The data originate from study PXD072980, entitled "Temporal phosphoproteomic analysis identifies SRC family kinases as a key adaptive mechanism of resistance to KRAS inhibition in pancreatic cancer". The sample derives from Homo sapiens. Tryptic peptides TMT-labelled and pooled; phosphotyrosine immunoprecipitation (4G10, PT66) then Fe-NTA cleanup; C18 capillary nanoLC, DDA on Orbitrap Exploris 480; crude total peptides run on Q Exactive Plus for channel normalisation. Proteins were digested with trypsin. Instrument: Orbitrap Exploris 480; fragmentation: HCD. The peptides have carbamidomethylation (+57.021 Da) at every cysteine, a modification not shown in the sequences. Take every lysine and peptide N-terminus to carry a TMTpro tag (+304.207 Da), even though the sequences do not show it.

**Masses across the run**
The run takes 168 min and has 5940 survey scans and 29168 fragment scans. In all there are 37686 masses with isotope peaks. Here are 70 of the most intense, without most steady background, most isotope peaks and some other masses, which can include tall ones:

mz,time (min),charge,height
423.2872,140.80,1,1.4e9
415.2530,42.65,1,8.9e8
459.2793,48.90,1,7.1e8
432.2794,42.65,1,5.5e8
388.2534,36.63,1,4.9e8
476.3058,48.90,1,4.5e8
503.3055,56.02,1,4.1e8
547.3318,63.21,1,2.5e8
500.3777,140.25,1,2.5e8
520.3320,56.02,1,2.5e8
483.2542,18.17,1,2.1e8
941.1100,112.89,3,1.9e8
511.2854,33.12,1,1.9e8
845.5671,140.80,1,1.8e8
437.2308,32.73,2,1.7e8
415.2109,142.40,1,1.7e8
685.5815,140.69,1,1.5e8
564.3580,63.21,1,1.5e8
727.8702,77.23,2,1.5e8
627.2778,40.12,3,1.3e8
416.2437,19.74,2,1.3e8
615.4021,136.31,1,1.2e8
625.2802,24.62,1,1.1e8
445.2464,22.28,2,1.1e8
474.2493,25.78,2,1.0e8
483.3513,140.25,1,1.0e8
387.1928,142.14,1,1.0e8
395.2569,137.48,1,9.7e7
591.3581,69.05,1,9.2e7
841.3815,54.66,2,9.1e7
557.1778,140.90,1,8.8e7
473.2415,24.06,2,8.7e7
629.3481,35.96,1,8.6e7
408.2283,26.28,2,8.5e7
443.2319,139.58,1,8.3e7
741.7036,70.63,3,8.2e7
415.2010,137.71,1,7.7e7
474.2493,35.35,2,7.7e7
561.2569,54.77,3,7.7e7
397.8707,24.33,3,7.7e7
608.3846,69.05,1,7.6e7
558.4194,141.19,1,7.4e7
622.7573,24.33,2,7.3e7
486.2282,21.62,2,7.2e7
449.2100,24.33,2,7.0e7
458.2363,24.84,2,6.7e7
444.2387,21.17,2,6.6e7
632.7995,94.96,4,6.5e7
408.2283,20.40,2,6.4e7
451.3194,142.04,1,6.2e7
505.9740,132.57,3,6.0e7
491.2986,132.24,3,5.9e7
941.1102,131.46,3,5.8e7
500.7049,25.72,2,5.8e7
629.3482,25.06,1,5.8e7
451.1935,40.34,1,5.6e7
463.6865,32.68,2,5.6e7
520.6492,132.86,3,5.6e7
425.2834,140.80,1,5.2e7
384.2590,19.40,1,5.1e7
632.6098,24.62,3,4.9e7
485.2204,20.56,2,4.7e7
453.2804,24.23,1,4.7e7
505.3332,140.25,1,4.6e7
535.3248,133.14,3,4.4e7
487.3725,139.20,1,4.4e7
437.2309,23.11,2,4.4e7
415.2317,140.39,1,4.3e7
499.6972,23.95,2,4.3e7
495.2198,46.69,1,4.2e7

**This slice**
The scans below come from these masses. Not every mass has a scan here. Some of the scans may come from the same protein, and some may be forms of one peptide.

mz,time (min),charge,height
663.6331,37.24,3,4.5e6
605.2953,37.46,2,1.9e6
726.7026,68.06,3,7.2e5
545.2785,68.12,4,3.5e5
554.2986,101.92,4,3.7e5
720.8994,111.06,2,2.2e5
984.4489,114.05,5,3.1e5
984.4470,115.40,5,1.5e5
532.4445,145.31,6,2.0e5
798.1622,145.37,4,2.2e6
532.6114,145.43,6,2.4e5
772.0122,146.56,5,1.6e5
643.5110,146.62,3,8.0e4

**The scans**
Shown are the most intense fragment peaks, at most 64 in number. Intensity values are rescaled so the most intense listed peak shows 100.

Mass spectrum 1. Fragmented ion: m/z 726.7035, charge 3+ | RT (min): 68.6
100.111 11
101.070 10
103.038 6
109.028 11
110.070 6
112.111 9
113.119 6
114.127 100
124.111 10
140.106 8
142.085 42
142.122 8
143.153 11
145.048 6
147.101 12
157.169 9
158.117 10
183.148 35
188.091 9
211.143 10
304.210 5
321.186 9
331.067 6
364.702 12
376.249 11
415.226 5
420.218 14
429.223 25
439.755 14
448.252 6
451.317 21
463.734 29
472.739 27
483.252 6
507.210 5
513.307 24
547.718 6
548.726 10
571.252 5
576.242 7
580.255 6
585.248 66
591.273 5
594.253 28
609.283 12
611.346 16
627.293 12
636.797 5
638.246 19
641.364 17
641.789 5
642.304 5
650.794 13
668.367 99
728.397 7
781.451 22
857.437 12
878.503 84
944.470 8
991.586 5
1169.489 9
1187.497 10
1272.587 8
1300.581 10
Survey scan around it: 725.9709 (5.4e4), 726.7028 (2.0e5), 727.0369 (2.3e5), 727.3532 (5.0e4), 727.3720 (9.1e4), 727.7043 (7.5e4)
Top candidate: AHQSESY[Phospho]LPIGCK [near certain, 99%]
Peak annotations:
m/z 101.070: Imm-Q
m/z 110.070: Imm-H
m/z 183.148: int. LP-CO
m/z 211.143: int. LP
m/z 321.186: b3²⁺
m/z 331.067: int. SY[Phospho]
m/z 364.702: b4²⁺
m/z 376.249: b1
m/z 420.218: b5-H2O²⁺
m/z 429.223: b5²⁺
m/z 439.755: y5²⁺
m/z 451.317: y1
m/z 463.734: b6-H2O²⁺
m/z 472.739: b6²⁺
m/z 513.307: b2
m/z 585.248: b7-H2O²⁺
m/z 594.253: b7²⁺
m/z 611.346: y2
m/z 641.364: b3
m/z 641.789: b8-H2O²⁺
m/z 650.794: b8²⁺
m/z 668.367: y3
m/z 728.397: b4
m/z 781.451: y4
m/z 857.437: b5
m/z 878.503: y5
m/z 944.470: b6
m/z 991.586: y6
m/z 1169.489: b7-H2O
m/z 1187.497: b7
m/z 1272.587: a8
m/z 1300.581: b8

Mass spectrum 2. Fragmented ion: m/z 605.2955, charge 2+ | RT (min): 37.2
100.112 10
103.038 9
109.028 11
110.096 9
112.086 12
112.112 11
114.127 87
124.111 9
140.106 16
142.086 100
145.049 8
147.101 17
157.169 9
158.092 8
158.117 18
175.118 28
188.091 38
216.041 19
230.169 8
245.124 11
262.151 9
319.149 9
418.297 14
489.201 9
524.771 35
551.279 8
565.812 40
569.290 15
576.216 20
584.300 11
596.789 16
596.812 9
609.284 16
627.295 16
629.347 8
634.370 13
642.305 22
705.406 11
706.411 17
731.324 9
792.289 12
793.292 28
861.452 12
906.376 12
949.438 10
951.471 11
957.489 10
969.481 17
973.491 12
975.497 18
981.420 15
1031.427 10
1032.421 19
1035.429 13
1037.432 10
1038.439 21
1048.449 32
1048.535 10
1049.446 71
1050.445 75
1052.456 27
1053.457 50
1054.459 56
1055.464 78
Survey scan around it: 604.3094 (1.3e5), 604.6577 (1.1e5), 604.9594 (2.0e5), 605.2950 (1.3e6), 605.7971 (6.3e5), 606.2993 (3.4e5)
Top candidate: LSEAY[Phospho]SR [very likely, 90%]
Peak annotations:
m/z 112.086: Imm-R-NH3
m/z 158.092: y1-NH3
m/z 175.118: y1
m/z 216.041: Imm-Y(ph)
m/z 245.124: y2-NH3
m/z 262.151: y2
m/z 418.297: b1
m/z 576.216: y4
m/z 634.370: b3
m/z 705.406: b4
m/z 792.289: y6

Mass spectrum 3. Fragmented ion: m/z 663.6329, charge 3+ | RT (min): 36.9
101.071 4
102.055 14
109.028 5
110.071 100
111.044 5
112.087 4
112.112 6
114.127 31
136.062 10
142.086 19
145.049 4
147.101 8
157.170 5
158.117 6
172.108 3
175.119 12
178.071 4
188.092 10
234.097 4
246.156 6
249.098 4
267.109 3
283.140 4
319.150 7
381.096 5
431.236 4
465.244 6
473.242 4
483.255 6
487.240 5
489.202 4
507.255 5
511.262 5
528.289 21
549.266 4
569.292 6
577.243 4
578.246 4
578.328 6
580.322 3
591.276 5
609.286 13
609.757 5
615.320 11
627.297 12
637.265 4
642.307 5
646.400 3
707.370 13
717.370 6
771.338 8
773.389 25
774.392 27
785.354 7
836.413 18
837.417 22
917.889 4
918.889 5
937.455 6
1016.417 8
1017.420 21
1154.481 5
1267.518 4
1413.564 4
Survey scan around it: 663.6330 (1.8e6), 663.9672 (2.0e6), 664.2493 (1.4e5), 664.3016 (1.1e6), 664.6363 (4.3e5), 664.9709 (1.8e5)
Top candidate: CLEEHY[Phospho]GTSPGQAR [near certain, 99%]
Peak annotations:
m/z 101.071: Imm-Q
m/z 102.055: Imm-E
m/z 110.071: Imm-H
m/z 112.087: Imm-R-NH3
m/z 175.119: y1
m/z 246.156: y2
m/z 249.098: int. EH-H2O
m/z 267.109: int. EH
m/z 283.140: int. PGQ
m/z 381.096: int. HY[Phospho]
m/z 431.236: y4
m/z 465.244: b1
m/z 487.240: b5²⁺
m/z 511.262: y5-NH3
m/z 528.289: y5
m/z 577.243: y10²⁺
m/z 578.328: b2
m/z 615.320: y6
m/z 637.265: b7²⁺
m/z 707.370: b3
m/z 773.389: y8
m/z 836.413: b4
m/z 1016.417: y9

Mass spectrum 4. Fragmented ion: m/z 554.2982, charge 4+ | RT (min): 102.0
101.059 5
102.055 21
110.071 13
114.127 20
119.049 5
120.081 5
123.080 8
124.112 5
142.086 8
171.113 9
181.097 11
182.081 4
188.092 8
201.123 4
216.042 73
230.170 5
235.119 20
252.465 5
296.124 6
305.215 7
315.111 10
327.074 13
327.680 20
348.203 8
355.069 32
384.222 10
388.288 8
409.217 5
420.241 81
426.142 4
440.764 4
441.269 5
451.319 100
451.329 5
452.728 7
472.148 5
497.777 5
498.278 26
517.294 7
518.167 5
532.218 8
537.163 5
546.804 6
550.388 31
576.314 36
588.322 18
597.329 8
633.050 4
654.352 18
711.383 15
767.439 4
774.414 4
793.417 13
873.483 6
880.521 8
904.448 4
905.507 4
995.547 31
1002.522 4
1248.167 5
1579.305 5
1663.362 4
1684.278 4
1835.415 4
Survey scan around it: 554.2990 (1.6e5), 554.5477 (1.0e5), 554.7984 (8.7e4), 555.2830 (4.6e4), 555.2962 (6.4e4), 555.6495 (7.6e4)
Top candidate: DPHLLDPTVEY[Phospho]VK [near certain, 99%]
Peak annotations:
m/z 102.055: Imm-E
m/z 110.071: Imm-H
m/z 201.123: int. TV
m/z 216.042: Imm-Y(ph)
m/z 235.119: int. PH
m/z 305.215: intact tag
m/z 327.680: b3²⁺
m/z 348.203: int. PHL
m/z 384.222: b4²⁺
m/z 420.241: b1
m/z 440.764: b5²⁺
m/z 451.319: y1
m/z 452.728: y4-H2O²⁺
m/z 472.148: int. VEY[Phospho]
m/z 498.278: b6²⁺
m/z 517.294: b2
m/z 546.804: b7²⁺
m/z 550.388: y2
m/z 576.314: int. PHLLD
m/z 588.322: b8-H2O²⁺
m/z 597.329: b8²⁺
m/z 654.352: b3
m/z 711.383: b10²⁺
m/z 767.439: b4
m/z 793.417: y3
m/z 880.521: b5
m/z 904.448: y4-H2O
m/z 995.547: b6

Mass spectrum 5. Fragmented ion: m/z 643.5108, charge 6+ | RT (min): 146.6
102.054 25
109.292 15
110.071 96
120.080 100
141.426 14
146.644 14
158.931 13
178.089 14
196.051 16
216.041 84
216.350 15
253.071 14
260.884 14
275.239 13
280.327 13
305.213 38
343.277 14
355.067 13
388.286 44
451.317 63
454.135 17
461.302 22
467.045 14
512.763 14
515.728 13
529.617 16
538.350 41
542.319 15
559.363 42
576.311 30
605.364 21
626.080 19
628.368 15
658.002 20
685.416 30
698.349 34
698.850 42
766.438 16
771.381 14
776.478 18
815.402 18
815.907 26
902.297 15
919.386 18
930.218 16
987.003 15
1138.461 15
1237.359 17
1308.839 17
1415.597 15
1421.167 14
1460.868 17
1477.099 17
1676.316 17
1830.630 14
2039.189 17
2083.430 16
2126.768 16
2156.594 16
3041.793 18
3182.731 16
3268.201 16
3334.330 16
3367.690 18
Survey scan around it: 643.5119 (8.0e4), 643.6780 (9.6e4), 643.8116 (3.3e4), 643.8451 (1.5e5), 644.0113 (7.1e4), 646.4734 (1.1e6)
Top candidate: HGETFTFRDPHLLDPTVEY[Phospho]VKFSK [very likely, 85%]
Peak annotations:
m/z 102.054: Imm-E
m/z 110.071: Imm-H
m/z 120.080: Imm-F
m/z 216.041: Imm-Y(ph)
m/z 305.213: intact tag
m/z 451.317: y1
m/z 538.350: y2
m/z 559.363: y4²⁺
m/z 576.311: int. PHLLD
m/z 685.416: y3
m/z 698.349: b9²⁺
m/z 698.850: b9²⁺ M+1
m/z 815.402: b11²⁺
m/z 815.907: b11²⁺ M+1

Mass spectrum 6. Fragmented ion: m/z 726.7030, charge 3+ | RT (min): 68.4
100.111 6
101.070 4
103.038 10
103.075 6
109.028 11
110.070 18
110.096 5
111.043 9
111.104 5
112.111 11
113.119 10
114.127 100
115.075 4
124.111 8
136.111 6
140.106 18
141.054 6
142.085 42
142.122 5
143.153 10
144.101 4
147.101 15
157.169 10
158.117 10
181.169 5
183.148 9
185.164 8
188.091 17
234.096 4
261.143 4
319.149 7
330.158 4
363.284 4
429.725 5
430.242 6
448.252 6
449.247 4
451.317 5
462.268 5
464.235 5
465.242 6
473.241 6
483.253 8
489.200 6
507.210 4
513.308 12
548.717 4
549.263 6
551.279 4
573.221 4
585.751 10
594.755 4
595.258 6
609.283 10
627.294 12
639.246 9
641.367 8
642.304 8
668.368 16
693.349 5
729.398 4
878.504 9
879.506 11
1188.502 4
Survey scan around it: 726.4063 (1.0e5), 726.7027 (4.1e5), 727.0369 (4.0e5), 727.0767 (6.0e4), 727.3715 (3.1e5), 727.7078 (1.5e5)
Same precursor as scan 1 and at about the same time. Recurring here: that scan's b2, b3, y1, y3 and y5.
Top candidate: AHQSESY[Phospho]LPIGCK [very likely, 90%]
Peak annotations:
m/z 101.070: Imm-Q
m/z 110.070: Imm-H
m/z 451.317: y1
m/z 513.308: b2
m/z 641.367: b3
m/z 668.368: y3
m/z 878.504: y5

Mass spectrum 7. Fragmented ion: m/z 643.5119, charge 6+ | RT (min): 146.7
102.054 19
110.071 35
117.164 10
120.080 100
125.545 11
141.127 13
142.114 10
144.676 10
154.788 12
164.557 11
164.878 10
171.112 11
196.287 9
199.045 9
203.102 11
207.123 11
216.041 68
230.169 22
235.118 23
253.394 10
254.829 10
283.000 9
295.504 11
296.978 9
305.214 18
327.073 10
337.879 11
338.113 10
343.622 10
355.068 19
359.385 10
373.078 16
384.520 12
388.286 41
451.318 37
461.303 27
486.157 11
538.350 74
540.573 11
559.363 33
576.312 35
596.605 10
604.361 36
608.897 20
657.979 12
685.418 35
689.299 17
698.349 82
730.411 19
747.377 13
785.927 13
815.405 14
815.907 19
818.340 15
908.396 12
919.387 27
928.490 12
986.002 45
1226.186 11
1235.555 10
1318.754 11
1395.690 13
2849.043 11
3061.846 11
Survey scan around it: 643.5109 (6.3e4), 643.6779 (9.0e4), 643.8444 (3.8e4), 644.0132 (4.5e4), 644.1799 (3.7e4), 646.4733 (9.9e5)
The same precursor as scan 5 and at about the same time. The peaks in common include that scan's b9²⁺, b11²⁺, y1, y2, y3 and y4²⁺.
Top candidate: HGETFTFRDPHLLDPTVEY[Phospho]VKFSK [very likely, 85%]
Peak annotations:
m/z 102.054: Imm-E
m/z 110.071: Imm-H
m/z 120.080: Imm-F
m/z 207.123: int. PH-CO
m/z 216.041: Imm-Y(ph)
m/z 235.118: int. PH
m/z 305.214: intact tag
m/z 355.068: int. EY[Phospho]-H2O
m/z 373.078: int. EY[Phospho]
m/z 451.318: y1
m/z 538.350: y2
m/z 559.363: y4²⁺
m/z 576.312: int. PHLLD
m/z 608.897: y5²⁺
m/z 685.418: y3
m/z 698.349: b9²⁺
m/z 730.411: y6²⁺
m/z 785.927: y7-H2O²⁺
m/z 815.405: b11²⁺
m/z 815.907: b11²⁺ M+1
m/z 928.490: b13²⁺
m/z 986.002: b14²⁺
m/z 1395.690: b9

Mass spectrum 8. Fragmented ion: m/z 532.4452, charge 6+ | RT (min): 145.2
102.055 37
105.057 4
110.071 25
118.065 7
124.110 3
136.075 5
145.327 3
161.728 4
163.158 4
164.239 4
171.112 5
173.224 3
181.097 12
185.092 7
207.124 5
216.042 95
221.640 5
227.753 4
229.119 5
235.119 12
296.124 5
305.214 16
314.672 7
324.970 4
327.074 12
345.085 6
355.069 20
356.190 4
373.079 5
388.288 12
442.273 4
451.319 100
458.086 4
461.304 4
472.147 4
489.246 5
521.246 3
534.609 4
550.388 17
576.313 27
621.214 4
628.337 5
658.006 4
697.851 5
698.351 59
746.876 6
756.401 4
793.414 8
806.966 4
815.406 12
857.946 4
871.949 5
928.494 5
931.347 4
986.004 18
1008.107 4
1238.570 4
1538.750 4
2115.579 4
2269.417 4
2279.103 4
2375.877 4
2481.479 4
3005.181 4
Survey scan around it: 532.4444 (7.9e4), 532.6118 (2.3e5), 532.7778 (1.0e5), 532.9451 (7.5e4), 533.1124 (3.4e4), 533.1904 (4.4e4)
Relative to scan 5, the neutral mass is about 666.39 Da lighter. Recurring here: scan 5's b9²⁺, b11²⁺ and y1.
Top candidate: HGETFTFRDPHLLDPTVEY[Phospho]VK [near certain, 99%]
Peak annotations:
m/z 102.055: Imm-E
m/z 110.071: Imm-H
m/z 136.075: Imm-Y
m/z 207.124: int. PH-CO
m/z 216.042: Imm-Y(ph)
m/z 221.640: b1²⁺
m/z 229.119: int. LD
m/z 235.119: int. PH
m/z 305.214: intact tag
m/z 314.672: b3²⁺
m/z 345.085: int. EY[Phospho]-CO
m/z 355.069: int. EY[Phospho]-H2O
m/z 356.190: b4-H2O²⁺
m/z 373.079: int. EY[Phospho]
m/z 442.273: b1
m/z 451.319: y1
m/z 472.147: int. VEY[Phospho]
m/z 550.388: y2
m/z 576.313: int. PHLLD
m/z 628.337: b3
m/z 698.351: b9²⁺
m/z 746.876: b10²⁺
m/z 793.414: y3
m/z 815.406: b11²⁺
m/z 871.949: b12²⁺
m/z 928.494: b13²⁺
m/z 986.004: b14²⁺

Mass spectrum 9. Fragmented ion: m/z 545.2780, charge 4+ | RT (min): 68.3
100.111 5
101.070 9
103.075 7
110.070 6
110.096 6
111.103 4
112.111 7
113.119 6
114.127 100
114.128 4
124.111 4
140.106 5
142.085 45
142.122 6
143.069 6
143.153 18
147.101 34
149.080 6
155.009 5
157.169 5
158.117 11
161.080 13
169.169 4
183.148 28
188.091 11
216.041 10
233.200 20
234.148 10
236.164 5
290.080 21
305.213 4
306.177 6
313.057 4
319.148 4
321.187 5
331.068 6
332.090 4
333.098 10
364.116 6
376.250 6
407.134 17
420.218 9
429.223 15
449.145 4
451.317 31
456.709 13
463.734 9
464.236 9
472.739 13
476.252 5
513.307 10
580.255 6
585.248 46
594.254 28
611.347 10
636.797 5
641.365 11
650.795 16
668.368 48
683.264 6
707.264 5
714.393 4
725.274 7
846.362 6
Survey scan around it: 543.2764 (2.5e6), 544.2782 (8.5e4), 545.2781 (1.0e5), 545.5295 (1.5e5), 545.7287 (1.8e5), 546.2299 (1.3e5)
The same neutral mass as scan 6, in a different charge state and at about the same time. The peaks in common include scan 6's b2, b3, y1 and y3.
Top candidate: AHQSESY[Phospho]LPIGCK [near certain, 98%]
Peak annotations:
m/z 101.070: Imm-Q
m/z 110.070: Imm-H
m/z 216.041: Imm-Y(ph)
m/z 305.213: intact tag
m/z 306.177: y2²⁺
m/z 321.187: b3²⁺
m/z 376.250: b1
m/z 420.218: b5-H2O²⁺
m/z 429.223: b5²⁺
m/z 451.317: y1
m/z 463.734: b6-H2O²⁺
m/z 464.236: b6-H2O²⁺ M+1
m/z 472.739: b6²⁺
m/z 513.307: b2
m/z 585.248: b7-H2O²⁺
m/z 594.254: b7²⁺
m/z 611.347: y2
m/z 641.365: b3
m/z 650.795: b8²⁺
m/z 668.368: y3

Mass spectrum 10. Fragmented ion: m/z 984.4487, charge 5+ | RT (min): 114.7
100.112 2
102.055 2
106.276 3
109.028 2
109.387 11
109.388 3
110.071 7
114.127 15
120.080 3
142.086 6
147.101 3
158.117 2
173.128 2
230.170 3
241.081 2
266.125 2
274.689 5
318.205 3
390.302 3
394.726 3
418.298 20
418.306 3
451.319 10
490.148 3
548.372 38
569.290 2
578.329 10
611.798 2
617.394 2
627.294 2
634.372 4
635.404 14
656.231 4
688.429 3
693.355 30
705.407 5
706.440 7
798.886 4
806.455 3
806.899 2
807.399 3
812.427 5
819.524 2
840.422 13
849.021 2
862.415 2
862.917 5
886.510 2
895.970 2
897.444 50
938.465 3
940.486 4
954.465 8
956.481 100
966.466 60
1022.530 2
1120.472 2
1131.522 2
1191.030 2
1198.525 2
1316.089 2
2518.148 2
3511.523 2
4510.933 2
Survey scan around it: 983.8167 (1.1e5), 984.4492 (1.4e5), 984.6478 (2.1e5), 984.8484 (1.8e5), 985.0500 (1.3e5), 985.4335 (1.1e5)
Top candidate: ESLATSEM[Oxidation]SAFHQPGPCEDPSCLTHGDYY[Phospho]DNLSLASPK picked at isotope +2 [long shot, 20%] or ESLATSEM[Oxidation]SAFHQPGPCEDPSCLTHGDY[Phospho]YDNLSLASPK picked at isotope +2 [long shot, 15%] or ESLATSEM[Oxidation]SAFHQPGPCEDPSCLTHGDYYDNLS[Phospho]LASPK picked at isotope +2 [long shot, 5%] or ESLATSEM[Oxidation]S[Phospho]AFHQPGPCEDPSCLTHGDYYDNLSLASPK picked at isotope +2 [long shot, 5%]
These differ only in where the modification sits.
Peak annotations for the first candidate:
m/z 102.055: Imm-E
m/z 110.071: Imm-H
m/z 120.080: Imm-F
m/z 274.689: y2²⁺
m/z 318.205: y3²⁺
m/z 451.319: y1
m/z 548.372: y2
m/z 617.394: y3-H2O
m/z 634.372: b3
m/z 635.404: y3
m/z 656.231: int. PGPCED
m/z 688.429: y4-H2O
m/z 705.407: b4
m/z 706.440: y4
m/z 806.455: b5
m/z 819.524: y5
m/z 1022.530: b7

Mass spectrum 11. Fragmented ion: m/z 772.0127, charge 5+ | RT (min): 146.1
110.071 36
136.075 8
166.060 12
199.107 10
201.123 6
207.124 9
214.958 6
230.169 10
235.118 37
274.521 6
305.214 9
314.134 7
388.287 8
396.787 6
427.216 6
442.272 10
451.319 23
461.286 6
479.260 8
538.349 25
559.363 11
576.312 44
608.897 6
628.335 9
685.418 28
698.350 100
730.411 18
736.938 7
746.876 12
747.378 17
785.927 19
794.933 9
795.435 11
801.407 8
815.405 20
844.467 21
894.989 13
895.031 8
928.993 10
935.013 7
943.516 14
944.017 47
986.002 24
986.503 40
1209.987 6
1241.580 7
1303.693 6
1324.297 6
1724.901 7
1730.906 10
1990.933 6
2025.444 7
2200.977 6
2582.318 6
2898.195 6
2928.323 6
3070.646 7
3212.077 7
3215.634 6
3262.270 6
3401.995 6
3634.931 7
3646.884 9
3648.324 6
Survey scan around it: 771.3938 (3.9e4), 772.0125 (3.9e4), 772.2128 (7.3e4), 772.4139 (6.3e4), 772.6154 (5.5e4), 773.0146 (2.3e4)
The same neutral mass as scan 7, in a different charge state. Shared peaks include that scan's b11²⁺, b14²⁺, y1, y2, y3, y4²⁺, y5²⁺ and y6²⁺.
Top candidate: HGETFTFRDPHLLDPTVEY[Phospho]VKFSK [near certain, 99%]
Peak annotations:
m/z 110.071: Imm-H
m/z 136.075: Imm-Y
m/z 199.107: int. PT
m/z 201.123: int. TV
m/z 207.124: int. PH-CO
m/z 235.118: int. PH
m/z 305.214: intact tag
m/z 314.134: int. DPT
m/z 427.216: int. LDPT
m/z 442.272: b1
m/z 451.319: y1
m/z 461.286: int. PHLL
m/z 479.260: int. HLLD
m/z 538.349: y2
m/z 559.363: y4²⁺
m/z 576.312: int. PHLLD
m/z 608.897: y5²⁺
m/z 628.335: b3
m/z 685.418: y3
m/z 698.350: b9²⁺
m/z 730.411: y6²⁺
m/z 746.876: b10²⁺
m/z 747.378: b10²⁺ M+1
m/z 785.927: y7-H2O²⁺
m/z 794.933: y7²⁺
m/z 795.435: y7²⁺ M+1
m/z 815.405: b11²⁺
m/z 844.467: y8²⁺
m/z 894.989: y9²⁺
m/z 943.516: y10²⁺
m/z 986.002: b14²⁺
m/z 986.503: b14²⁺ M+1

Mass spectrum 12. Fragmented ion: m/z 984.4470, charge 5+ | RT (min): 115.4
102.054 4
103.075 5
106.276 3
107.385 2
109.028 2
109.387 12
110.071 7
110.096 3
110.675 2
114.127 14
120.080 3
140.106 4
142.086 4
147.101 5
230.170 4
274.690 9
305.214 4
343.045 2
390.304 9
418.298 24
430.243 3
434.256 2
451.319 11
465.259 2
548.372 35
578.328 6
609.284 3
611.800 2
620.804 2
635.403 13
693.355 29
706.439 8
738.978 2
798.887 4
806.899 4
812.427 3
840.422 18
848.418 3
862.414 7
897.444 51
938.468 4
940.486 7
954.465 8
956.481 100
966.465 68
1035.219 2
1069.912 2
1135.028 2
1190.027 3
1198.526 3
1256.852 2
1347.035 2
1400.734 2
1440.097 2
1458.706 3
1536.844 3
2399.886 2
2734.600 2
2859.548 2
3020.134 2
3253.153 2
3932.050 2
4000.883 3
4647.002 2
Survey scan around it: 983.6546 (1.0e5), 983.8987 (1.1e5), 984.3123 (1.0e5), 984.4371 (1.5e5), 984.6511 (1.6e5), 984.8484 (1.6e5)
Top candidate: ESLATSEM[Oxidation]SAFHQPGPCEDPSCLTHGDYY[Phospho]DNLSLASPK picked at isotope +2 [long shot, 20%] or ESLATSEM[Oxidation]SAFHQPGPCEDPSCLTHGDY[Phospho]YDNLSLASPK picked at isotope +2 [long shot, 20%]
These differ only in where the modification sits.
Peak annotations for the first candidate:
m/z 102.054: Imm-E
m/z 110.071: Imm-H
m/z 120.080: Imm-F
m/z 274.690: y2²⁺
m/z 305.214: intact tag
m/z 434.256: b1
m/z 451.319: y1
m/z 548.372: y2
m/z 635.403: y3
m/z 706.439: y4

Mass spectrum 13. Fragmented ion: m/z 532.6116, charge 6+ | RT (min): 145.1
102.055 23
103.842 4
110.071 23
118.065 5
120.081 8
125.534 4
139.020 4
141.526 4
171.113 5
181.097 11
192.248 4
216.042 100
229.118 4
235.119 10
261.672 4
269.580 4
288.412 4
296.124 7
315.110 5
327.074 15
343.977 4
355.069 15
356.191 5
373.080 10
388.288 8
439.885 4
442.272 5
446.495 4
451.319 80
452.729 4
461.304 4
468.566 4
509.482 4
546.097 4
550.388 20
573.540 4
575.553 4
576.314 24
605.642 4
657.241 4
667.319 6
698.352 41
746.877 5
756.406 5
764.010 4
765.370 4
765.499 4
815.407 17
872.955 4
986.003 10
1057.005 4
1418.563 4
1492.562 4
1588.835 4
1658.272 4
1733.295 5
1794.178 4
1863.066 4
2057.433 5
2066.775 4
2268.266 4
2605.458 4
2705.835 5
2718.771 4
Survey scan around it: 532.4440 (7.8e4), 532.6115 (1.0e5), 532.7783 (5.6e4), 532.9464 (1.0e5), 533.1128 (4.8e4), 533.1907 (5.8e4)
Top candidate: HGETFTFRDPHLLDPTVEY[Phospho]VK picked at isotope +1 [very likely, 85%]
Peak annotations:
m/z 102.055: Imm-E
m/z 110.071: Imm-H
m/z 120.081: Imm-F
m/z 216.042: Imm-Y(ph)
m/z 356.191: b4-H2O²⁺
m/z 442.272: b1
m/z 451.319: y1
m/z 452.729: y4-H2O²⁺
m/z 550.388: y2
m/z 576.314: int. PHLLD
m/z 698.352: b9²⁺
m/z 746.877: b10²⁺
m/z 815.407: b11²⁺
m/z 986.003: b14²⁺

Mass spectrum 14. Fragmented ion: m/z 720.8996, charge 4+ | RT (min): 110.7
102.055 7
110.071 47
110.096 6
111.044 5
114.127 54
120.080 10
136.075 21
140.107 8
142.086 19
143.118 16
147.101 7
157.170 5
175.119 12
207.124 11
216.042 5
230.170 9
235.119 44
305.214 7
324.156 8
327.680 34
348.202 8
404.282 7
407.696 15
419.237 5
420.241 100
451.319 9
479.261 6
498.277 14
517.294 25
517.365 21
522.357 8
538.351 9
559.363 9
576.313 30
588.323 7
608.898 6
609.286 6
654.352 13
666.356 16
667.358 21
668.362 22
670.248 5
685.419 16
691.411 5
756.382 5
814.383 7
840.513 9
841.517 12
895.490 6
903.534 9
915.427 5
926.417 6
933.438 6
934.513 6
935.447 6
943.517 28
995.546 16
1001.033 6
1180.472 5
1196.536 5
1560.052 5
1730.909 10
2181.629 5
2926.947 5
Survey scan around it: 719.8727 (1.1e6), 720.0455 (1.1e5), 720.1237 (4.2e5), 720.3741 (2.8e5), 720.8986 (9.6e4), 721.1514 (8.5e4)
Compared with scan 4, this peptide measures about 666.41 Da heavier. The peaks in common include that scan's b1, b2, b3, b3²⁺, b6, b6²⁺ and y1.
Top candidate: DPHLLDPTVEY[Phospho]VKFSK [toss-up, 60%] or DPHLLDPT[Phospho]VEYVKFSK [toss-up, 40%]
These differ only in where the modification sits.
Peak annotations for the first candidate:
m/z 102.055: Imm-E
m/z 110.071: Imm-H
m/z 120.080: Imm-F
m/z 136.075: Imm-Y
m/z 207.124: int. PH-CO
m/z 216.042: Imm-Y(ph)
m/z 235.119: int. PH
m/z 305.214: intact tag
m/z 327.680: b3²⁺
m/z 348.202: int. PHL
m/z 420.241: b1
m/z 451.319: y1
m/z 479.261: int. HLLD
m/z 498.277: b6²⁺
m/z 517.294: b2
m/z 538.351: y2
m/z 559.363: y4²⁺
m/z 576.313: int. PHLLD
m/z 588.323: b8-H2O²⁺
m/z 608.898: y5²⁺
m/z 654.352: b3
m/z 670.248: int. PTVEY[Phospho]
m/z 685.419: y3
m/z 934.513: y10-H2O²⁺
m/z 943.517: y10²⁺
m/z 995.546: b6
m/z 1001.033: y11²⁺

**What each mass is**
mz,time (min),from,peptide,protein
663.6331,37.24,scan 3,CLEEHY[Phospho]GTSPGQAR,BCAR3
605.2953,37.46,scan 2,LSEAY[Phospho]SR,BCAR3
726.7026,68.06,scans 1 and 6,AHQSESY[Phospho]LPIGCK,BCAR3
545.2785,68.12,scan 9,AHQSESY[Phospho]LPIGCK,BCAR3
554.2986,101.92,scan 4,DPHLLDPTVEY[Phospho]VK,BCAR3
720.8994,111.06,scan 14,DPHLLDPTVEY[Phospho]VKFSK (site uncertain),BCAR3
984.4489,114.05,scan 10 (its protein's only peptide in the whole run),ESLATSEM[Oxidation]SAFHQPGPCEDPSCLTHGDYY[Phospho]DNLSLASPK picked at isotope +2 (only a guess),"LIMD1, if the peptide is right (rests on one peptide)"
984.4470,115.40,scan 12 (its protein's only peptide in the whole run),ESLATSEM[Oxidation]SAFHQPGPCEDPSCLTHGDYY[Phospho]DNLSLASPK picked at isotope +2 (only a guess),"LIMD1, if the peptide is right (rests on one peptide)"
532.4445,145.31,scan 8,HGETFTFRDPHLLDPTVEY[Phospho]VK,BCAR3
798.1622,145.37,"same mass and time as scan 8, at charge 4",HGETFTFRDPHLLDPTVEY[Phospho]VK,BCAR3
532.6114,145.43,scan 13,HGETFTFRDPHLLDPTVEY[Phospho]VK picked at isotope +1,BCAR3
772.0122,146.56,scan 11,HGETFTFRDPHLLDPTVEY[Phospho]VKFSK,BCAR3
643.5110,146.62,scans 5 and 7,HGETFTFRDPHLLDPTVEY[Phospho]VKFSK,BCAR3

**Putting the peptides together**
- Scans 1, 2, 3, 4, 5, 6, 7, 8, 9, 11, 13 and 14: 7 peptides of Breast cancer anti-estrogen resistance protein 3 (BCAR3, O75815). These scans cover residues 99-122, 208-214, 261-274 and 335-347 of its 825 residues.